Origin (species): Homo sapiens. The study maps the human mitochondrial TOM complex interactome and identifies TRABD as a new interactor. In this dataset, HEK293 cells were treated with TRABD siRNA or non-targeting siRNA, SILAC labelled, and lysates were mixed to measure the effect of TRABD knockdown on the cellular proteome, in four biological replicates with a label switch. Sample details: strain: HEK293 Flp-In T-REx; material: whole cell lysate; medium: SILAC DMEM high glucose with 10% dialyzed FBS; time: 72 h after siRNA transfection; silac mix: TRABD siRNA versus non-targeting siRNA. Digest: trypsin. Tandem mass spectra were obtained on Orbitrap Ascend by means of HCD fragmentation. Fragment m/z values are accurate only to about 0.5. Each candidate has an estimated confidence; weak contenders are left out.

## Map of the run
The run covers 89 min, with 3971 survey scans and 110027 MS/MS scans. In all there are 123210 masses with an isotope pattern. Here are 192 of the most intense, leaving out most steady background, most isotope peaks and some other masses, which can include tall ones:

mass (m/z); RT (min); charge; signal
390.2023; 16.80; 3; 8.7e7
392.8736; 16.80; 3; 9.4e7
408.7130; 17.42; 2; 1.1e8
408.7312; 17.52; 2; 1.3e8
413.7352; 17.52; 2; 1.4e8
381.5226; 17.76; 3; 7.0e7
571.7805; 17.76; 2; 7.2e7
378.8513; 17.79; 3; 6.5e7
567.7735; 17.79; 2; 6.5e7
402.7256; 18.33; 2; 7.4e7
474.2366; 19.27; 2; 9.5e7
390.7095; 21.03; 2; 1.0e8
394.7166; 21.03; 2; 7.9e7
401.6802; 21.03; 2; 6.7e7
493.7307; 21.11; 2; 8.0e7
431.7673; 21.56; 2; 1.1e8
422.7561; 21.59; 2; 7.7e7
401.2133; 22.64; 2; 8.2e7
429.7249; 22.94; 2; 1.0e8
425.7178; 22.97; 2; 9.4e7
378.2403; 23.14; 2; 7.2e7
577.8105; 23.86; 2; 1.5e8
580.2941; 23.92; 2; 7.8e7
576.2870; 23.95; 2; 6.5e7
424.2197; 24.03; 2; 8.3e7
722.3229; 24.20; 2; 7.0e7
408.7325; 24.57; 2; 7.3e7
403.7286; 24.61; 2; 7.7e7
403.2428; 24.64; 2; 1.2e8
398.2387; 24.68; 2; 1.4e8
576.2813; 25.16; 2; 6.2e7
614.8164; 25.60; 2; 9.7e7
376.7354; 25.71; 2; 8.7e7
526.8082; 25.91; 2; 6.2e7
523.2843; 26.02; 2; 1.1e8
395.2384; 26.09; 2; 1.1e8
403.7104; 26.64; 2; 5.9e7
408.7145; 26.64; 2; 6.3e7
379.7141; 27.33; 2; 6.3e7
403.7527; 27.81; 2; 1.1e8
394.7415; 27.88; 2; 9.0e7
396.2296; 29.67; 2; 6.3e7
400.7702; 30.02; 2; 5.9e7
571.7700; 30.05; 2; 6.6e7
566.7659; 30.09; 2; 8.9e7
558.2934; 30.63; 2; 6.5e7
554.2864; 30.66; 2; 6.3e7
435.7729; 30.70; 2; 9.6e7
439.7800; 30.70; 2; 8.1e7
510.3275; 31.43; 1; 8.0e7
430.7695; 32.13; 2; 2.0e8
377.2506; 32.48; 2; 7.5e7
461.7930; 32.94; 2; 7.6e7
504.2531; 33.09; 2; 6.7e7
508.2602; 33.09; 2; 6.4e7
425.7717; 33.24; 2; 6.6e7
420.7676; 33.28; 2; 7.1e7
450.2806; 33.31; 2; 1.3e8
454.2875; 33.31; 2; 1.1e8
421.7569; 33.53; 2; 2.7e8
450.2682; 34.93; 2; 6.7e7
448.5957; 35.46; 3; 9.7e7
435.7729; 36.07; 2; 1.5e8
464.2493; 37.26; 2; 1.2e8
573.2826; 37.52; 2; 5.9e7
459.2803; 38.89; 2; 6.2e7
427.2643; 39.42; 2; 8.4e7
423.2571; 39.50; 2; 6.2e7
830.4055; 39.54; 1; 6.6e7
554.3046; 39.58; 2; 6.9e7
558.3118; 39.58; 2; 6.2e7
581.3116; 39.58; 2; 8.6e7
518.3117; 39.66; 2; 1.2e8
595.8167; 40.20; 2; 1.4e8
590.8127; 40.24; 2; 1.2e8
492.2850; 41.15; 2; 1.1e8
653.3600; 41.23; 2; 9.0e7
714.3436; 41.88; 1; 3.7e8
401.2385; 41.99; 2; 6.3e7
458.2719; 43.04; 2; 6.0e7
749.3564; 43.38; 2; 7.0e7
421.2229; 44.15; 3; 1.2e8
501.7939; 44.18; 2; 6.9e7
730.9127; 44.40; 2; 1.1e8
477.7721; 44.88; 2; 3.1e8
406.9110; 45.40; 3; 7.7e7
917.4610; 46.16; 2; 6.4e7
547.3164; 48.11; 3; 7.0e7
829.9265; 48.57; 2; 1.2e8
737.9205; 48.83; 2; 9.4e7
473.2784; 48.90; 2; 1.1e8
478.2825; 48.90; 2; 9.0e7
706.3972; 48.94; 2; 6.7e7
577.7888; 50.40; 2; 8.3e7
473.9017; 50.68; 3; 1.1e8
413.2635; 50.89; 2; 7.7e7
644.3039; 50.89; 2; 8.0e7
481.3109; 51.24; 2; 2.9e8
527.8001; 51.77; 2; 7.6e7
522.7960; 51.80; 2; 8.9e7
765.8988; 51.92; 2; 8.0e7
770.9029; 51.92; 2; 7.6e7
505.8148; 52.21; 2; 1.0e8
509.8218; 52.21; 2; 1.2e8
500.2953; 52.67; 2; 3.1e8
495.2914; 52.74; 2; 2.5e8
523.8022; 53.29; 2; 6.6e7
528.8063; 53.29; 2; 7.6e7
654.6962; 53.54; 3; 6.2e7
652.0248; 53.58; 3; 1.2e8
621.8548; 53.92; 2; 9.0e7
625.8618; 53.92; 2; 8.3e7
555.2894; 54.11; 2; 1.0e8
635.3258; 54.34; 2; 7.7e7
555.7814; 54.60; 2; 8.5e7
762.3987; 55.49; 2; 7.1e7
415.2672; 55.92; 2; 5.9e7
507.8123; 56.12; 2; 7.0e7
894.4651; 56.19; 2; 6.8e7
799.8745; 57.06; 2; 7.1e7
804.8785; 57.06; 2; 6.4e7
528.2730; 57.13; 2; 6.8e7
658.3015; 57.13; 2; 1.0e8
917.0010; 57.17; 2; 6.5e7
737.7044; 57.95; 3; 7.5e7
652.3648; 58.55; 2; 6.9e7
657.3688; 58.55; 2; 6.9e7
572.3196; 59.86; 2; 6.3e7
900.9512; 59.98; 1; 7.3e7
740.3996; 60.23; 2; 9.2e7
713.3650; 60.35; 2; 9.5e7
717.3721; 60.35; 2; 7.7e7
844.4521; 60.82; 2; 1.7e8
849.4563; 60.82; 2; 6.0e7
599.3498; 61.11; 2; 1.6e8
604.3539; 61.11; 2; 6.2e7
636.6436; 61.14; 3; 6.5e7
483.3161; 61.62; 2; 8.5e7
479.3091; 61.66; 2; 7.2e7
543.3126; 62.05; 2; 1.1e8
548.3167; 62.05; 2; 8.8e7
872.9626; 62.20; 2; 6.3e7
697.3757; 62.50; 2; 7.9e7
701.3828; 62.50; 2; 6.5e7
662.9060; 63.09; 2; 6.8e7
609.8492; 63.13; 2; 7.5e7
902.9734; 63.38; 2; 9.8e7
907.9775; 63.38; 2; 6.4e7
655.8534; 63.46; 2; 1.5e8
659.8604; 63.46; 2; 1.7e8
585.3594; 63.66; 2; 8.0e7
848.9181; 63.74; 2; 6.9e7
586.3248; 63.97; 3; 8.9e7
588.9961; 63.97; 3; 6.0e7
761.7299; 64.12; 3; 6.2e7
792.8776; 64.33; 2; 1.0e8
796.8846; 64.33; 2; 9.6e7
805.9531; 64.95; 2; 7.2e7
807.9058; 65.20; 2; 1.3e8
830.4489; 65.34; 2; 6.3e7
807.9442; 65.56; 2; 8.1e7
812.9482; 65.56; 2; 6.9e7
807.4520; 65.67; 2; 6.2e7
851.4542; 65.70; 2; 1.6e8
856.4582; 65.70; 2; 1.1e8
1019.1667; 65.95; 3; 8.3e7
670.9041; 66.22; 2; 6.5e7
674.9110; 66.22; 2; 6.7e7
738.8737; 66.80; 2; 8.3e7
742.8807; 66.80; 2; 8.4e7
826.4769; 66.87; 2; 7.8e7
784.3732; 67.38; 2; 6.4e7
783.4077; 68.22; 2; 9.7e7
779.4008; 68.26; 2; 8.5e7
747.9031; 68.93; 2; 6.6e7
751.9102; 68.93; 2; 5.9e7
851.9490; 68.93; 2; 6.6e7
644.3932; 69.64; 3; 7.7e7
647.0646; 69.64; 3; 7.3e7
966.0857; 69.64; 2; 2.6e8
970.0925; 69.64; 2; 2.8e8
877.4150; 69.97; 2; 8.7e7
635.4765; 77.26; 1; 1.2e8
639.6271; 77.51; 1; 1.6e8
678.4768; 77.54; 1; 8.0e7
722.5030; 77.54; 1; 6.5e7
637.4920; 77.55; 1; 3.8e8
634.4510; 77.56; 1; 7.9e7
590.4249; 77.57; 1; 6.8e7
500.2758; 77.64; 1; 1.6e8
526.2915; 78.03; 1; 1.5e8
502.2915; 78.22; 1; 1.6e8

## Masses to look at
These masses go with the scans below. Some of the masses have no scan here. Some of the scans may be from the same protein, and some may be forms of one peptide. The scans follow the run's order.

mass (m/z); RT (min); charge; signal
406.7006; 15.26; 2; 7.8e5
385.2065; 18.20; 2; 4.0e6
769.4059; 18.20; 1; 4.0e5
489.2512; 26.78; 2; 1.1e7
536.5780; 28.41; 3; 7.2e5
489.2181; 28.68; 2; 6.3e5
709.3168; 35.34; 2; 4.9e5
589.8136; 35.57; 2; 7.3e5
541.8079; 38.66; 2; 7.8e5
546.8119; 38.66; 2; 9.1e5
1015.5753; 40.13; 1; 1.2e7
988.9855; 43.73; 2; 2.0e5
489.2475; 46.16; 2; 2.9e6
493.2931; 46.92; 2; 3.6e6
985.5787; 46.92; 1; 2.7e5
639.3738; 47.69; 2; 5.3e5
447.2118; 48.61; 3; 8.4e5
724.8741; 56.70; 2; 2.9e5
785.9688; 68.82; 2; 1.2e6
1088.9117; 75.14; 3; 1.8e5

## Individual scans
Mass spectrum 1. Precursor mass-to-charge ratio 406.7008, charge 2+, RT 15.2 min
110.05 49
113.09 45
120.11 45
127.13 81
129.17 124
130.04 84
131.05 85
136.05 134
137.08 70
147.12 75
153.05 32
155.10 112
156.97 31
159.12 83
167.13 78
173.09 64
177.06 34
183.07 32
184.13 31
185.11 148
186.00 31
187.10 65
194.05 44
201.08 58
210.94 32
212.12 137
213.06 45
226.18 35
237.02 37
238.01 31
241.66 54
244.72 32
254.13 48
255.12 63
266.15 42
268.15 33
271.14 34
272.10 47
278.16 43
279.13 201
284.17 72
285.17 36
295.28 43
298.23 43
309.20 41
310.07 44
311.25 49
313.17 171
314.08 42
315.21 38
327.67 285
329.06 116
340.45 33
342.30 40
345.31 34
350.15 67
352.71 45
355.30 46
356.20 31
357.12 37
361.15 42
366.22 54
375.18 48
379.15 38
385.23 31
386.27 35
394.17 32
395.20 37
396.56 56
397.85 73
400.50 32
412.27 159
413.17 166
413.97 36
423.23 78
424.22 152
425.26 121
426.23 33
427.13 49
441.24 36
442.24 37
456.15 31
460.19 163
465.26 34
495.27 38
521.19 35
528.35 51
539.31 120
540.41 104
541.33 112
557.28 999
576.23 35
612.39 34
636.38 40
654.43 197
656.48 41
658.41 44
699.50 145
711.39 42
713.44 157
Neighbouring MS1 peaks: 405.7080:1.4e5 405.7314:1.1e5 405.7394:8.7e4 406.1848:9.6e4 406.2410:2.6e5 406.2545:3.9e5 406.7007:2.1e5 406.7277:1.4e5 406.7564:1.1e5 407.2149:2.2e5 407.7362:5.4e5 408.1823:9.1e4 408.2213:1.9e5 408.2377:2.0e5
Peptide: TGPPMGSR[Label:13C(6)15N(4)], 99%
Peak assignments: 185.11 [y1]; 272.10 [y2]; 329.06 [y3]; 460.19 [y4]; 557.28 [y5]; 279.13 [y5(2+)]; 654.43 [y6]; 327.67 [y6(2+)]; 711.39 [y7]; 159.12 [b2]; 541.33 [b6]; 167.13 [y1-18]; 254.13 [y2-18]; 255.12 [y2-17]; 442.24 [y4-18]; 539.31 [y5-18]; 131.05 [a2]

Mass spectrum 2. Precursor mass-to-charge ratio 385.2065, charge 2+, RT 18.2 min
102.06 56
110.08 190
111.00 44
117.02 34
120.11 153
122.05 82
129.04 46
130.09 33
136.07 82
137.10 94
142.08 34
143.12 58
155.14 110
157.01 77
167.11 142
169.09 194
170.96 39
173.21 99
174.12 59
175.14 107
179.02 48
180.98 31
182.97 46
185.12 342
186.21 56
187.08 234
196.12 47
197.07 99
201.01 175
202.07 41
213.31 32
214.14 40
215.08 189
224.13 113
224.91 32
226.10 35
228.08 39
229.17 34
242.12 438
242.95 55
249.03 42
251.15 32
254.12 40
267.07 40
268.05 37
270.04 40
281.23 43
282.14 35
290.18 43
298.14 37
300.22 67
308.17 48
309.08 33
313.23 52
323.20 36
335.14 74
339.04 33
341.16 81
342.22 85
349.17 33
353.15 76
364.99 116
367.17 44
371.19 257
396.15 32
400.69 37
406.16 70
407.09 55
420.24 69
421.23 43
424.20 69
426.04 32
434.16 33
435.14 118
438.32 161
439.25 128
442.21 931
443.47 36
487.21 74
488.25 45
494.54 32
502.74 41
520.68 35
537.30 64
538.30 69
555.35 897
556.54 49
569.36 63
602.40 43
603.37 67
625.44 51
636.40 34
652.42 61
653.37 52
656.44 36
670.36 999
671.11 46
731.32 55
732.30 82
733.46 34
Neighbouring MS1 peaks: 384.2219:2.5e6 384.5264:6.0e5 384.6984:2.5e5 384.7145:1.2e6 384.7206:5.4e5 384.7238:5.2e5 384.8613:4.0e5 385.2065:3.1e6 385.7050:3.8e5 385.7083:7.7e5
Peptide: VDIAEGR[Label:13C(6)15N(4)], 99%
Peak assignments: 185.12 [y1]; 242.12 [y2]; 371.19 [y3]; 442.21 [y4]; 555.35 [y5]; 670.36 [y6]; 215.08 [b2]; 167.11 [y1-18]; 224.13 [y2-18]; 353.15 [y3-18]; 424.20 [y4-18]; 537.30 [y5-18]; 538.30 [y5-17]; 197.07 [b2-18]; 187.08 [a2]; 300.22 [a3]; 556.54 [y5 isotope]

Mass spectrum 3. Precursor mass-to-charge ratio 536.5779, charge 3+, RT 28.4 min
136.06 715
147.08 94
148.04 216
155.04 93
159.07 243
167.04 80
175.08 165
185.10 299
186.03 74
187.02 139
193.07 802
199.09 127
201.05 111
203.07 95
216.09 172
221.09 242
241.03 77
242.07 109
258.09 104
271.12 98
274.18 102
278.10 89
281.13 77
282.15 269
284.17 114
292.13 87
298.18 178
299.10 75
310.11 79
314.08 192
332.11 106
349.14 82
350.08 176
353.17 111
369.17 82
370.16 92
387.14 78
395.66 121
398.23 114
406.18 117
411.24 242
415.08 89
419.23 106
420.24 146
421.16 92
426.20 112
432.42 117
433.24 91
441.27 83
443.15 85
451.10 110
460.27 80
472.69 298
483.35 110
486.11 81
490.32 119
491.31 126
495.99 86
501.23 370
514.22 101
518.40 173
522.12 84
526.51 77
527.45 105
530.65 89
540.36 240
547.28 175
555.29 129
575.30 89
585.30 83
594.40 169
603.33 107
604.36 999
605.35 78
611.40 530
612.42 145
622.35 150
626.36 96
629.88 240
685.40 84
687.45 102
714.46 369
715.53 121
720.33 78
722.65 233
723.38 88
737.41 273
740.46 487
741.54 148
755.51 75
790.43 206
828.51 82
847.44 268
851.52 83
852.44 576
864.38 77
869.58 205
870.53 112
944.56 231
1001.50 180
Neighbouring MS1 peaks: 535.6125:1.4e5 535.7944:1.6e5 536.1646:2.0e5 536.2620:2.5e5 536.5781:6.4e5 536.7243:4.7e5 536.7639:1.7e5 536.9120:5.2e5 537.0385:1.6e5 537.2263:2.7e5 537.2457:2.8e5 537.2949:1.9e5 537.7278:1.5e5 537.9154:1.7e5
Peptide: YGEAGEGPGWGGAHPR[Label:13C(6)15N(4)], 99%
Peak assignments: 185.10 [y1]; 282.15 [y2]; 419.23 [y3]; 490.32 [y4]; 547.28 [y5]; 604.36 [y6]; 790.43 [y7]; 847.44 [y8]; 944.56 [y9]; 472.69 [y9(2+)]; 1001.50 [y10]; 501.23 [y10(2+)]; 594.40 [y12(2+)]; 629.88 [y13(2+)]; 221.09 [b2]; 350.08 [b3]; 203.07 [b2-18]; 332.11 [b3-18]; 193.07 [a2]; 136.06 [immonium Y]; 159.07 [immonium W]; 605.35 [y6 isotope]

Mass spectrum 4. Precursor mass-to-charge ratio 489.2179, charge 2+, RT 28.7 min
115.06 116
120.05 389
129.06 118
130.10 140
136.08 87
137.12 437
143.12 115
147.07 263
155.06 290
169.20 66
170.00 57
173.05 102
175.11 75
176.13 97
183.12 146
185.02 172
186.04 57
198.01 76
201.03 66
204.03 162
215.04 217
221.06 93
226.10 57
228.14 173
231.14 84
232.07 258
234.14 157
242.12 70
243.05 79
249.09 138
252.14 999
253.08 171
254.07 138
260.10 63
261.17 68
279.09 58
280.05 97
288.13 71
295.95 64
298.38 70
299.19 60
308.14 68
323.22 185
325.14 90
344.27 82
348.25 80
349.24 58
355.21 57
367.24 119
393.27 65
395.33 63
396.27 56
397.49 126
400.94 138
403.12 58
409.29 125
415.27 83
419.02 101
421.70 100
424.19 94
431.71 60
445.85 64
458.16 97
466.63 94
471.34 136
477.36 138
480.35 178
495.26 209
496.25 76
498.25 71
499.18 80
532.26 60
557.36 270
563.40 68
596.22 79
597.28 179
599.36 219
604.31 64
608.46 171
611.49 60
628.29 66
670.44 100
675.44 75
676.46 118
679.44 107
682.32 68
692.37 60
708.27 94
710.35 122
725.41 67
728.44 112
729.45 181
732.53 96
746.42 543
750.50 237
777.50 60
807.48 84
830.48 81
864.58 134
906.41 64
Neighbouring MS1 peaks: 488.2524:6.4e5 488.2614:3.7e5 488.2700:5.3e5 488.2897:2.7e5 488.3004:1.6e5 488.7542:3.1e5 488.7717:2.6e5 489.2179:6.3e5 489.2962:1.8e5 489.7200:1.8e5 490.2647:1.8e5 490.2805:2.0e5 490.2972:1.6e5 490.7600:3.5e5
Peptide: AC[Carbamidomethyl]FTMDPK[Label:13C(6)15N(2)], 99%
Peak assignments: 155.06 [y1]; 252.14 [y2]; 367.24 [y3]; 498.25 [y4]; 599.36 [y5]; 746.42 [y6]; 906.41 [y7]; 232.07 [b2]; 137.12 [y1-18]; 234.14 [y2-18]; 708.27 [b6-18]; 204.03 [a2]; 120.05 [immonium F]

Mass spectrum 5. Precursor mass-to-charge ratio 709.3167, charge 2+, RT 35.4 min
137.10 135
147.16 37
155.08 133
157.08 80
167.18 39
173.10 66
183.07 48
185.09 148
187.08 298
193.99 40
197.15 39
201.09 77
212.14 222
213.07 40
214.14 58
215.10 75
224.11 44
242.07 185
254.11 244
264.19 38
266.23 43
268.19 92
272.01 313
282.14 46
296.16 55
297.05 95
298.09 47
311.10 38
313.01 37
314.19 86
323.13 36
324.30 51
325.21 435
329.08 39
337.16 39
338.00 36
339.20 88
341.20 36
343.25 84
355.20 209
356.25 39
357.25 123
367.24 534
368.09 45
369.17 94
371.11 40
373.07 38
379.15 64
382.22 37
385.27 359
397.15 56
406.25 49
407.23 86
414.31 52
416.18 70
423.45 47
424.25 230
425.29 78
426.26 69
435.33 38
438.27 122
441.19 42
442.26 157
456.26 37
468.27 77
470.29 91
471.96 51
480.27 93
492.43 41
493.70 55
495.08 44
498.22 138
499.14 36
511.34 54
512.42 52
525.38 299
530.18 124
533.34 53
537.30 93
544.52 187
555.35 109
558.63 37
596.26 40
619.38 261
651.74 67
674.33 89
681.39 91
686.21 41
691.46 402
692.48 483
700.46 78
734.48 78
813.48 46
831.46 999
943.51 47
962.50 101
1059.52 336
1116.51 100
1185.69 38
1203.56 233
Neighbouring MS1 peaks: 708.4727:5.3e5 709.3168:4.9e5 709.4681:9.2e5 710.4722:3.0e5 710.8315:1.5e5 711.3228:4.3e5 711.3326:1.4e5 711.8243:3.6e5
Peptide: DVSGPMPDSYSPR[Label:13C(6)15N(4)], 99%
Peak assignments: 185.09 [y1]; 282.14 [y2]; 369.17 [y3]; 619.38 [y5]; 734.48 [y6]; 831.46 [y7]; 962.50 [y8]; 1059.52 [y9]; 1116.51 [y10]; 1203.56 [y11]; 215.10 [b2]; 456.26 [b5]; 167.18 [y1-18]; 264.19 [y2-18]; 813.48 [y7-18]; 407.23 [y7-18(2+)]; 197.15 [b2-18]; 341.20 [b4-18]; 438.27 [b5-18]; 187.08 [a2]

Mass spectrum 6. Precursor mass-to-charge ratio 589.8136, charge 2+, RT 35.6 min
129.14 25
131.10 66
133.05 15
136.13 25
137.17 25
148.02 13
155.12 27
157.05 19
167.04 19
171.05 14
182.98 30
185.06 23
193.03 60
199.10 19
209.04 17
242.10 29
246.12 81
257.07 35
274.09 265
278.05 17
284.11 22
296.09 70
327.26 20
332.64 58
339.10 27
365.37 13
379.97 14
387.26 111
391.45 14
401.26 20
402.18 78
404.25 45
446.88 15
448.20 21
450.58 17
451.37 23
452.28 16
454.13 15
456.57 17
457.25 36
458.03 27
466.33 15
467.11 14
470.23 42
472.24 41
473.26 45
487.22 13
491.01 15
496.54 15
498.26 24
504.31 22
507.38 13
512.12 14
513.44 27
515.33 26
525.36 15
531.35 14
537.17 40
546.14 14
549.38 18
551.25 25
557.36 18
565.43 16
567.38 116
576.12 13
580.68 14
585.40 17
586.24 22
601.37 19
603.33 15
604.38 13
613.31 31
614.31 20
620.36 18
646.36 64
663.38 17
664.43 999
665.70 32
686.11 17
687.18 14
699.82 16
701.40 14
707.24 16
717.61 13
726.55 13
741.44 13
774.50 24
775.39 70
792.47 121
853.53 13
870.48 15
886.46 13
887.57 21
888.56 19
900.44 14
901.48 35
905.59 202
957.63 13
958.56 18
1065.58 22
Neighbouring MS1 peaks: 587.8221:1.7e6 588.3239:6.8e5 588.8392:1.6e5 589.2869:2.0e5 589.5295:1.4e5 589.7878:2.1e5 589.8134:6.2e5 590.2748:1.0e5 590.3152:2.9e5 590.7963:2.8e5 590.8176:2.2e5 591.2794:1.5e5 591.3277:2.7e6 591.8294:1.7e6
Peptide: IC[Carbamidomethyl]LQPPPTSR[Label:13C(6)15N(4)], 99%
Peak assignments: 185.06 [y1]; 470.23 [y4]; 567.38 [y5]; 664.43 [y6]; 792.47 [y7]; 905.59 [y8]; 1065.58 [y9]; 274.09 [b2]; 387.26 [b3]; 515.33 [b4]; 646.36 [y6-18]; 774.50 [y7-18]; 775.39 [y7-17]; 887.57 [y8-18]; 498.26 [b4-17]; 246.12 [a2]

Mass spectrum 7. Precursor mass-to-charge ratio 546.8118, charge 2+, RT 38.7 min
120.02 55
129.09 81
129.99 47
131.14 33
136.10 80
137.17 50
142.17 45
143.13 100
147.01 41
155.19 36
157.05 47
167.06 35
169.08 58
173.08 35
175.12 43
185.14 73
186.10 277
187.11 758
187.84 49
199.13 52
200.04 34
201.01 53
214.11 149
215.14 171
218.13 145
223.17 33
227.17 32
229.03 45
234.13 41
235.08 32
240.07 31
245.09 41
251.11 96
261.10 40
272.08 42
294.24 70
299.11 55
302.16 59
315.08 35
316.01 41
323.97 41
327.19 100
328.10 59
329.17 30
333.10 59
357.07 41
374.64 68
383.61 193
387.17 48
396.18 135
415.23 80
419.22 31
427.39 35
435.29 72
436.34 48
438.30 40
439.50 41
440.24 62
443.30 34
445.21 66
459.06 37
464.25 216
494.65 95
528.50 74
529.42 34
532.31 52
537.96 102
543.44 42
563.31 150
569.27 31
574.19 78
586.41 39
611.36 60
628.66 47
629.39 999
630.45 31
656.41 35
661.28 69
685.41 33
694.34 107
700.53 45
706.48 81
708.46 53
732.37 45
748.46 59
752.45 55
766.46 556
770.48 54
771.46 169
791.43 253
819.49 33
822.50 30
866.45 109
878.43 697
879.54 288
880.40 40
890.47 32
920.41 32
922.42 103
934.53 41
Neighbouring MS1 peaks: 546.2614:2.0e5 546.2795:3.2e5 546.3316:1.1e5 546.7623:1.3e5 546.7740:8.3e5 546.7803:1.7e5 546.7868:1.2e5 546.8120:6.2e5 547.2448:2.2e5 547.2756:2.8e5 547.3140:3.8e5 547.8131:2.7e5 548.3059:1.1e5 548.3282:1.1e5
Peptide: NVIHPFLSR[Label:13C(6)15N(4)], 99%
Peak assignments: 185.14 [y1]; 272.08 [y2]; 532.31 [y4]; 629.39 [y5]; 766.46 [y6]; 879.54 [y7]; 214.11 [b2]; 327.19 [b3]; 464.25 [b4]; 708.46 [b6]; 611.36 [y5-18]; 748.46 [y6-18]; 890.47 [b8-18]; 186.10 [a2]; 537.96 [prec-18(2+)]; 120.02 [immonium F]; 630.45 [y5 isotope]; 880.40 [y7 isotope]

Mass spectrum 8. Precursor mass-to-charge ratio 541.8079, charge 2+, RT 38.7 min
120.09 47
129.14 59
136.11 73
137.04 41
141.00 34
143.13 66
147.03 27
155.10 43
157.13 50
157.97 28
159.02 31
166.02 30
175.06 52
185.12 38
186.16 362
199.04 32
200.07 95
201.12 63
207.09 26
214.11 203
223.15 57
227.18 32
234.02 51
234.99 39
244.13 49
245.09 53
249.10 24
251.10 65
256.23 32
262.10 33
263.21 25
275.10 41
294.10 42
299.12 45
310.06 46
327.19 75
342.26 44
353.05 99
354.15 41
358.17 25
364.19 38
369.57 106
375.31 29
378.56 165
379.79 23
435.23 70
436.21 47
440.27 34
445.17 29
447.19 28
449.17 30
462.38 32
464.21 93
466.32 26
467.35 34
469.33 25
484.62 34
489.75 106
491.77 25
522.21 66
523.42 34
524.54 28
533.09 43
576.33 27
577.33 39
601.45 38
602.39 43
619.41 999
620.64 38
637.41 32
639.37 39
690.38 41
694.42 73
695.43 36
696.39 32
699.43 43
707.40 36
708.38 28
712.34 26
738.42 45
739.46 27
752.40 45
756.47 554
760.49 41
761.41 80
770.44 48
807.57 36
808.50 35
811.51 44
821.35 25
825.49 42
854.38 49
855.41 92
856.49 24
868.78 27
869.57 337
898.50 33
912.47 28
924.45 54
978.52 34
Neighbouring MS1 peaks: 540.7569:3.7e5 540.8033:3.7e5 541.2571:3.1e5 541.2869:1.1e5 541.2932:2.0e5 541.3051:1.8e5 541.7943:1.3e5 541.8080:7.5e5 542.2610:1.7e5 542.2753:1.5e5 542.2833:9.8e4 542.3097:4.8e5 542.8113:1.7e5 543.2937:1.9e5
Relative to scan 7, this peptide measures about 10.01 Da lighter. Shared peaks include scan 7's b2, b3 and b4. Moved by the same mass: that scan's y1 to 175.06, y2 to 262.10, y4 to 522.21, y5 to 619.41, y6 to 756.47.
Peptide: NVIHPFLSR, 99%
Peak assignments: 175.06 [y1]; 262.10 [y2]; 375.31 [y3]; 522.21 [y4]; 619.41 [y5]; 756.47 [y6]; 378.56 [y6(2+)]; 869.57 [y7]; 214.11 [b2]; 327.19 [b3]; 464.21 [b4]; 738.42 [y6-18]; 369.57 [y6-18(2+)]; 447.19 [b4-17]; 690.38 [b6-18]; 186.16 [a2]; 299.12 [a3]; 120.09 [immonium F]

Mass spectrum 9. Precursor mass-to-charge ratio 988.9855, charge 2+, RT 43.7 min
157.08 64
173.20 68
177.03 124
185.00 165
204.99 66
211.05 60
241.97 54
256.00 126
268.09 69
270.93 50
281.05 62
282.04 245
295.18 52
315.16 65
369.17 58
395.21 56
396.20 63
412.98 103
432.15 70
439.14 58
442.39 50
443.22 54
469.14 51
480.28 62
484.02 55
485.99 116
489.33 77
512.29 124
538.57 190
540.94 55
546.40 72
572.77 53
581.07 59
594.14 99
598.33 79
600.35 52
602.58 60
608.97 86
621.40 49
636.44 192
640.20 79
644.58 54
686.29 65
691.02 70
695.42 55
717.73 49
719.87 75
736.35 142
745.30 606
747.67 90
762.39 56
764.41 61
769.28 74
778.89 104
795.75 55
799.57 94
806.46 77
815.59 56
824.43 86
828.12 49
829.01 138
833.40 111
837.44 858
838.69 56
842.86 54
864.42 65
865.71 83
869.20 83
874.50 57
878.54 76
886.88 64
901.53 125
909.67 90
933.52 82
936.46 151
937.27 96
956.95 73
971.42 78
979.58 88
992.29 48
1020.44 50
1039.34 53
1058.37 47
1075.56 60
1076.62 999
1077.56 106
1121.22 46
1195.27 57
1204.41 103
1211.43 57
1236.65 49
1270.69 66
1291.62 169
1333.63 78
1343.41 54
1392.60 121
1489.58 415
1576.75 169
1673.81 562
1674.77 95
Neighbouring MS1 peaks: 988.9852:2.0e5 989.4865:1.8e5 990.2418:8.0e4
Peptide: GFVPSPTSQPGGHESLVDR[Label:13C(6)15N(4)], 98%
Peak assignments: 185.00 [y1]; 512.29 [y4]; 865.71 [y7]; 979.58 [y9]; 1076.62 [y10]; 1204.41 [y11]; 1291.62 [y12]; 1392.60 [y13]; 1489.58 [y14]; 1576.75 [y15]; 1673.81 [y16]; 837.44 [y16(2+)]; 886.88 [y17(2+)]; 204.99 [b2]; 686.29 [b7]; 901.53 [b9]; 282.04 [y2-18]; 1058.37 [y10-18]; 736.35 [y14-18(2+)]; 177.03 [a2]; 745.30 [y14(2+) or a8]; 1077.56 [y10 isotope]; 1674.77 [y16 isotope]

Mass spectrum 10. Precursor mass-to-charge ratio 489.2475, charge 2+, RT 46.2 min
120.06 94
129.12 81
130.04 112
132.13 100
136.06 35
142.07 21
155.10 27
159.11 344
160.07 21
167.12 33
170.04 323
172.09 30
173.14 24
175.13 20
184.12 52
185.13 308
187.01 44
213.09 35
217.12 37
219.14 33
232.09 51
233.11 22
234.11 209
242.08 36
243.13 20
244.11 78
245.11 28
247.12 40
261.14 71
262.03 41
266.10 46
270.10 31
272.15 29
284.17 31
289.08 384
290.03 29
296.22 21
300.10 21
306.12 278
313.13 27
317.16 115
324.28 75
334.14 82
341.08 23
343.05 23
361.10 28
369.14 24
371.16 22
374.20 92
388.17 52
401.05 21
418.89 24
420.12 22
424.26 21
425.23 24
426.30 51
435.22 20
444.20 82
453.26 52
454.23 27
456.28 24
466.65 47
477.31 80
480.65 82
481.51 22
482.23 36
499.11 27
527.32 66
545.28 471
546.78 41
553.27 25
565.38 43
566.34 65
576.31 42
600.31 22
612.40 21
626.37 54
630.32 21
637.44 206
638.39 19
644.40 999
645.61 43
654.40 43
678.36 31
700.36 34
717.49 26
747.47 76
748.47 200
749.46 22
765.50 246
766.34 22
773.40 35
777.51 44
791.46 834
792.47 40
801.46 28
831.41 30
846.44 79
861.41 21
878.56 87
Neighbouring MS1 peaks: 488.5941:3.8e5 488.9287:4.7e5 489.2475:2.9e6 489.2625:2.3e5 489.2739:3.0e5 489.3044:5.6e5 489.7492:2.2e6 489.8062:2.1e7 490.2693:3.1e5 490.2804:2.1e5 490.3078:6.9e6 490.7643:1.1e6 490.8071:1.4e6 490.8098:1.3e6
Peptide: WFVTC[Carbamidomethyl]VR[Label:13C(6)15N(4)], 99%
Peak assignments: 185.13 [y1]; 284.17 [y2]; 444.20 [y3]; 545.28 [y4]; 644.40 [y5]; 791.46 [y6]; 334.14 [b2]; 167.12 [y1-18]; 626.37 [y5-18]; 773.40 [y6-18]; 317.16 [b2-17]; 306.12 [a2]; 120.06 [immonium F]; 792.47 [y6 isotope]

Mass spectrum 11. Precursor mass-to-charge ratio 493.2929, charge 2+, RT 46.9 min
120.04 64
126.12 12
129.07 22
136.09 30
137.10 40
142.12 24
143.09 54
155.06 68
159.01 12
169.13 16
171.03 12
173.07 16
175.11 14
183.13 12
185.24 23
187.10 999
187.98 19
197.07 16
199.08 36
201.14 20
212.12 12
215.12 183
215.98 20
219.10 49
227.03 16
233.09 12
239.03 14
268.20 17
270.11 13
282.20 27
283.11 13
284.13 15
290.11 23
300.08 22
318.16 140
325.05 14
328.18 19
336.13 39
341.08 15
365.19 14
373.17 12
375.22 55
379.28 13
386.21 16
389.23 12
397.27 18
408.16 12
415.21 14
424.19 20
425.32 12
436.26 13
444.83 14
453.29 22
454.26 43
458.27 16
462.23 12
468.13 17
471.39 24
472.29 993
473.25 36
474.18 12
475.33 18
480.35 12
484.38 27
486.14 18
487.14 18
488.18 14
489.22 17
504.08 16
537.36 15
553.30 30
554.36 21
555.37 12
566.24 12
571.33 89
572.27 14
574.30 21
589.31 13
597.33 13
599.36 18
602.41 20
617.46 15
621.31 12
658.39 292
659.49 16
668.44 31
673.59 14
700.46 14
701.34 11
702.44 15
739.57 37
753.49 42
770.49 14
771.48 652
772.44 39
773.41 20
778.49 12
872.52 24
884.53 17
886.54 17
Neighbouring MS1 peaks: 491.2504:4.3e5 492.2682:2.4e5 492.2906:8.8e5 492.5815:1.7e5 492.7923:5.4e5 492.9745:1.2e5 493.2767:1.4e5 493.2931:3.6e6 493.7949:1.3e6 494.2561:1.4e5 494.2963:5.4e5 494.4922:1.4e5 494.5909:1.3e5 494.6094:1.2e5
Peptide: TLLSVPGYK[Label:13C(6)15N(2)], 99%
Peak assignments: 155.06 [y1]; 318.16 [y2]; 375.22 [y3]; 472.29 [y4]; 571.33 [y5]; 658.39 [y6]; 771.48 [y7]; 215.12 [b2]; 668.44 [b7]; 137.10 [y1-18]; 454.26 [y4-18]; 553.30 [y5-18]; 753.49 [y7-18]; 187.10 [a2]; 484.38 [prec-18(2+)]; 136.09 [immonium Y]; 473.25 [y4 isotope]; 572.27 [y5 isotope]; 659.49 [y6 isotope]; 772.44 [y7 isotope]

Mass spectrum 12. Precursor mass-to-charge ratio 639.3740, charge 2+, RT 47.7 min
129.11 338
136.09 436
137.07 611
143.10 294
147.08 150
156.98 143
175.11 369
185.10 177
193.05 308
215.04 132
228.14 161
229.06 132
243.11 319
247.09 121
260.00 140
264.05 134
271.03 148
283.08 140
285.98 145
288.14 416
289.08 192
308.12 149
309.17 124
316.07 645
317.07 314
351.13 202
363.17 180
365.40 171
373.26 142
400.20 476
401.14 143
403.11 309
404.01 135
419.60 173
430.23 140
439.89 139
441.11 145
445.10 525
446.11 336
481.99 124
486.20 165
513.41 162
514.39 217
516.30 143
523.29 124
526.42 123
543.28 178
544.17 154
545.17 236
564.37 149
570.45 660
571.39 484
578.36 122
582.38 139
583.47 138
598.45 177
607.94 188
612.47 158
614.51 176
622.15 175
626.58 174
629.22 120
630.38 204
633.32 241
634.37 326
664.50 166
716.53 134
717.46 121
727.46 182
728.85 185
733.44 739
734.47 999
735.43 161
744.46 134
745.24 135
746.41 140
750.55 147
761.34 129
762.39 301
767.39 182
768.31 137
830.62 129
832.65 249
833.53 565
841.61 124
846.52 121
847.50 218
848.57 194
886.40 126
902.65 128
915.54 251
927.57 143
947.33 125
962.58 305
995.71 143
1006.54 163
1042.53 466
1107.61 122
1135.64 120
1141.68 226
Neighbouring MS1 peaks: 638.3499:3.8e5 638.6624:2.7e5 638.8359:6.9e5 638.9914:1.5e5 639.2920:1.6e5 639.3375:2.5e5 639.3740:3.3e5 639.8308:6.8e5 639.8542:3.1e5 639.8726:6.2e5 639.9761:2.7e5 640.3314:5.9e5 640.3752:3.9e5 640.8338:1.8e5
Peptide: K[Label:13C(6)15N(2)]VDEAIALFQK[Label:13C(6)15N(2)], 85% or other, 15%
Peak assignments: 283.08 [y2]; 430.23 [y3]; 543.28 [y4]; 614.51 [y5]; 727.46 [y6]; 400.20 [y7(2+)]; 927.57 [y8]; 1042.53 [y9]; 1141.68 [y10]; 351.13 [b3]; 664.50 [b6]; 995.71 [b9]; 137.07 [y1-18]; 630.38 [prec-18(2+)]

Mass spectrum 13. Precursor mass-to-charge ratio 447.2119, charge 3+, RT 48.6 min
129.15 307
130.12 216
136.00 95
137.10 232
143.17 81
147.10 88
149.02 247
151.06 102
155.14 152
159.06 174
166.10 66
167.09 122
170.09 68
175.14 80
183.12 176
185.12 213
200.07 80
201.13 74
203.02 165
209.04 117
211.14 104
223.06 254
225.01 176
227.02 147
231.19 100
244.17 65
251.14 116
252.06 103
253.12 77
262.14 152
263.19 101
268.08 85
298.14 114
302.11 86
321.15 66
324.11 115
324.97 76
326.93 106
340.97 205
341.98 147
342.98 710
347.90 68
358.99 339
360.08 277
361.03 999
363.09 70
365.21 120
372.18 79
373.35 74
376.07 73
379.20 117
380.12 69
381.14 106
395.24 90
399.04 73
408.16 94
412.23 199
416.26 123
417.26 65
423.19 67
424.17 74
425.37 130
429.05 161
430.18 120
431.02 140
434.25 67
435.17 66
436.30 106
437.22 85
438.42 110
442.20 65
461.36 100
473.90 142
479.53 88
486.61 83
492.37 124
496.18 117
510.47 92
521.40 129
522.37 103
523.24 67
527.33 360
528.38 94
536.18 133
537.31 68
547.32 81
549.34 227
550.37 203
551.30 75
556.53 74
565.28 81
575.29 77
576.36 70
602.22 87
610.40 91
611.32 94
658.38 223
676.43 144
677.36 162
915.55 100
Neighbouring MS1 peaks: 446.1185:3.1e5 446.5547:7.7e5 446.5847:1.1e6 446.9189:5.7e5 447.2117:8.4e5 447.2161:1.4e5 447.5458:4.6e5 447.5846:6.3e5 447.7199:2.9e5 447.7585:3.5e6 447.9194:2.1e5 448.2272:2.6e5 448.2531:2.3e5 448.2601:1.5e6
Peptide: TWHAWMDNIR[Label:13C(6)15N(4)], 90%
Peak assignments: 185.12 [y1]; 298.14 [y2]; 412.23 [y3]; 527.33 [y4]; 658.38 [y5]; 915.55 [y7]; 496.18 [b4]; 159.06 [immonium W]; 528.38 [y4 isotope]

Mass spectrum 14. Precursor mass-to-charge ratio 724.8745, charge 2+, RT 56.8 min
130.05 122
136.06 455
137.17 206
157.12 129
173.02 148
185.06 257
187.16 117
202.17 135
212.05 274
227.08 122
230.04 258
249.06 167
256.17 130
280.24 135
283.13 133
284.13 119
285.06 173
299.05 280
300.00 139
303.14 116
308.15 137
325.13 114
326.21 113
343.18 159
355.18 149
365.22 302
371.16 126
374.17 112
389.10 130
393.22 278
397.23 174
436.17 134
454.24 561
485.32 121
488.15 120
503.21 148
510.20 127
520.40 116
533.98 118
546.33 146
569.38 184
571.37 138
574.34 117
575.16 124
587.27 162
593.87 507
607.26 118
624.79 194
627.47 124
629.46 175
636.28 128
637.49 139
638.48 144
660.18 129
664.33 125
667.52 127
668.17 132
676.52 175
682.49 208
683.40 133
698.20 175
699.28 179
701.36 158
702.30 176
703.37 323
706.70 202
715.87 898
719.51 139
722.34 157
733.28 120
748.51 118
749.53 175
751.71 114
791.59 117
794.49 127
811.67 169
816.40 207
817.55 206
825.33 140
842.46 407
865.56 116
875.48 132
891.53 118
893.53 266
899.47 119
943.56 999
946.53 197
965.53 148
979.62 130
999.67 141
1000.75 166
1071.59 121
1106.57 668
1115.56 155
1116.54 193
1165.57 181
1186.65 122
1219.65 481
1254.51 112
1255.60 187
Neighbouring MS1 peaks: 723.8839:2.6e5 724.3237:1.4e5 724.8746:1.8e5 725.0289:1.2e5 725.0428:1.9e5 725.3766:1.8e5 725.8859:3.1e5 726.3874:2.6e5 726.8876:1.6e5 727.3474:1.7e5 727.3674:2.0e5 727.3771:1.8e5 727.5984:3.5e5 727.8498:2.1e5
Peptide: QTLYTC[Carbamidomethyl]LDVGLR[Label:13C(6)15N(4)], 99%
Peak assignments: 185.06 [y1]; 355.18 [y3]; 454.24 [y4]; 569.38 [y5]; 682.49 [y6]; 842.46 [y7]; 943.56 [y8]; 1106.57 [y9]; 1219.65 [y10]; 230.04 [b2]; 343.18 [b3]; 607.26 [b5]; 280.24 [y2-18]; 212.05 [b2-18]; 325.13 [b3-18]; 488.15 [b4-18]; 202.17 [a2]; 715.87 [prec-18(2+)]; 136.06 [immonium Y]

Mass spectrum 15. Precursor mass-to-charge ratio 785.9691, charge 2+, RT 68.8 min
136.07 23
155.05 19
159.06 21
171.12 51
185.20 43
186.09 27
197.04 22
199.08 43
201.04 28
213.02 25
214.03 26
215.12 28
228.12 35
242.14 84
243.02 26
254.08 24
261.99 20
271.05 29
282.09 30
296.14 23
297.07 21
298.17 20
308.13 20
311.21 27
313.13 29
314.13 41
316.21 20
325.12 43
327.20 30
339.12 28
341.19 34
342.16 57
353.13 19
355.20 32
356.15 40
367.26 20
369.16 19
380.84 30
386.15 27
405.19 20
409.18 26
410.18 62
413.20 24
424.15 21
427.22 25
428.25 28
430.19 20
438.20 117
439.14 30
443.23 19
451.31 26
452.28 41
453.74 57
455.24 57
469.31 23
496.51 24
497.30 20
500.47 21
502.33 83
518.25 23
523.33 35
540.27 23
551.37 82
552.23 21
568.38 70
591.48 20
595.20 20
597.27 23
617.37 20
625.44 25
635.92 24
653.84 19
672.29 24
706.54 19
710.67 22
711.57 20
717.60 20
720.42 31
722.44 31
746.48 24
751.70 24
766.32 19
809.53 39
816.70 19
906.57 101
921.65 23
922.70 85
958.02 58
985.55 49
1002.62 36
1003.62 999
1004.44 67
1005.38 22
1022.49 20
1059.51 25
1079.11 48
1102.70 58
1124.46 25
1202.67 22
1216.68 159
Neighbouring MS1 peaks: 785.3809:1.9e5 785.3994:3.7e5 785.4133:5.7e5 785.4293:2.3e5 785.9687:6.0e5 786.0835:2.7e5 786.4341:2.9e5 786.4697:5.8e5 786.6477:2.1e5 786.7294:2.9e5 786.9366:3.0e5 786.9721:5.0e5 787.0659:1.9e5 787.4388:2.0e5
Peptide: GALINVPPPFLGLPR[Label:13C(6)15N(4)], 99%
Peak assignments: 185.20 [y1]; 809.53 [y7]; 906.57 [y8]; 1003.62 [y9]; 502.33 [y9(2+)]; 1216.68 [y11]; 242.14 [b3]; 355.20 [b4]; 469.31 [b5]; 568.38 [b6]; 451.31 [b5-18]; 551.37 [b6-17]; 327.20 [a4]; 552.23 [b6-17 isotope]; 1004.44 [y9 isotope]

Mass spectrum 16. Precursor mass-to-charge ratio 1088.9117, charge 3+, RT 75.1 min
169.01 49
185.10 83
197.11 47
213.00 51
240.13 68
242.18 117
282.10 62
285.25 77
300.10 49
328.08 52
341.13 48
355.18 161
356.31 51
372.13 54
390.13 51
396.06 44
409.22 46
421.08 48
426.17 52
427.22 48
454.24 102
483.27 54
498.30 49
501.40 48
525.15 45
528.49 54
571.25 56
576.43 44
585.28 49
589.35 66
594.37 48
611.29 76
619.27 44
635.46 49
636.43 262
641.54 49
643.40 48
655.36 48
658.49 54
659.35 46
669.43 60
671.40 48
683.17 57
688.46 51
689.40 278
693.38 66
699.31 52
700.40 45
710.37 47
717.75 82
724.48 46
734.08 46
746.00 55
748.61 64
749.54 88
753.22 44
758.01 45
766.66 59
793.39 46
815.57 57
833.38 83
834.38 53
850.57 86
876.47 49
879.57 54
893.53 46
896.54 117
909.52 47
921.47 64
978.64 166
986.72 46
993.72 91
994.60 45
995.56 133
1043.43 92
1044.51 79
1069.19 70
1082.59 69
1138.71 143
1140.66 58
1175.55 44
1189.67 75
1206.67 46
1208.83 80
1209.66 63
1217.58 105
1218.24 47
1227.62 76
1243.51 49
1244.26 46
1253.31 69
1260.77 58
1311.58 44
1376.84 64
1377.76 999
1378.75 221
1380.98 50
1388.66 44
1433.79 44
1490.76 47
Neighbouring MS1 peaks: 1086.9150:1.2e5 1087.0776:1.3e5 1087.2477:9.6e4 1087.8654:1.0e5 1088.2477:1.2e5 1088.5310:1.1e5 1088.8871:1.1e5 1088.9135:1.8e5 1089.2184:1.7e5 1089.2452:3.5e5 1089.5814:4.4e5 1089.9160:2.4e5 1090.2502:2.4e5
Peptide: AAVLVQQWVSYADTELIPAAC[Carbamidomethyl]GATLPALGLR[Label:13C(6)15N(4)], 99%
Peak assignments: 185.10 [y1]; 636.43 [y6]; 749.54 [y7]; 850.57 [y8]; 978.64 [y10]; 1138.71 [y11]; 1377.76 [y14]; 689.40 [y14(2+)]; 746.00 [y15(2+)]; 242.18 [b3]; 454.24 [b5]; 710.37 [b7]; 896.54 [b8]; 995.56 [b9]; 1082.59 [b10]; 693.38 [b7-17]; 355.18 [y3 or b4]; 1378.75 [y14 isotope]

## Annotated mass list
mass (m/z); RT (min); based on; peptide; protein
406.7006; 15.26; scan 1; TGPPMGSR[Label:13C(6)15N(4)]; EIF4H
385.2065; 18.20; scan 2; VDIAEGR[Label:13C(6)15N(4)]; EIF4H
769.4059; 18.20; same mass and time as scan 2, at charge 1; VDIAEGR[Label:13C(6)15N(4)]; EIF4H
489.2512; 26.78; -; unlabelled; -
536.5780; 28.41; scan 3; YGEAGEGPGWGGAHPR[Label:13C(6)15N(4)]; VARS1
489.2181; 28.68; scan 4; AC[Carbamidomethyl]FTMDPK[Label:13C(6)15N(2)]; VARS1
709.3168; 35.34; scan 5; DVSGPMPDSYSPR[Label:13C(6)15N(4)]; VARS1
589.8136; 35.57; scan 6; IC[Carbamidomethyl]LQPPPTSR[Label:13C(6)15N(4)]; VARS1
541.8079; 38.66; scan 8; NVIHPFLSR; VARS1
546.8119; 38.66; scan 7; NVIHPFLSR[Label:13C(6)15N(4)]; VARS1
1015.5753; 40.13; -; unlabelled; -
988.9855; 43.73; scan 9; GFVPSPTSQPGGHESLVDR[Label:13C(6)15N(4)]; VARS1
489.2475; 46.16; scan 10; WFVTC[Carbamidomethyl]VR[Label:13C(6)15N(4)]; VARS1
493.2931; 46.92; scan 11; TLLSVPGYK[Label:13C(6)15N(2)]; VARS1
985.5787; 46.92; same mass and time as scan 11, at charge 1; TLLSVPGYK[Label:13C(6)15N(2)]; VARS1
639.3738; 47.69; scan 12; K[Label:13C(6)15N(2)]VDEAIALFQK[Label:13C(6)15N(2)]; VARS1
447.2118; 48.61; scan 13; TWHAWMDNIR[Label:13C(6)15N(4)]; VARS1
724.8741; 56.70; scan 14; QTLYTC[Carbamidomethyl]LDVGLR[Label:13C(6)15N(4)]; VARS1
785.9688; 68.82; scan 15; GALINVPPPFLGLPR[Label:13C(6)15N(4)]; VARS1
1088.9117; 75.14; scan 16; AAVLVQQWVSYADTELIPAAC[Carbamidomethyl]GATLPALGLR[Label:13C(6)15N(4)]; VARS1

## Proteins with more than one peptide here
- Scans 1 and 2: 2 peptides of Eukaryotic translation initiation factor 4H (EIF4H, Q15056). These scans cover residues 113-119 and 176-183 of its 248 residues.
- Scans 3, 4, 5, 6, 7, 8, 9, 10, 11, 12, 13, 14, 15 and 16: 13 peptides of Valine--tRNA ligase (VARS1, P26640). These scans cover residues 24-49, 92-122, 190-196, 291-303, 443-450, 499-507, 563-571, 619-633, 708-717, 967-985, 1047-1058 and 1252-1262 of its 1264 residues.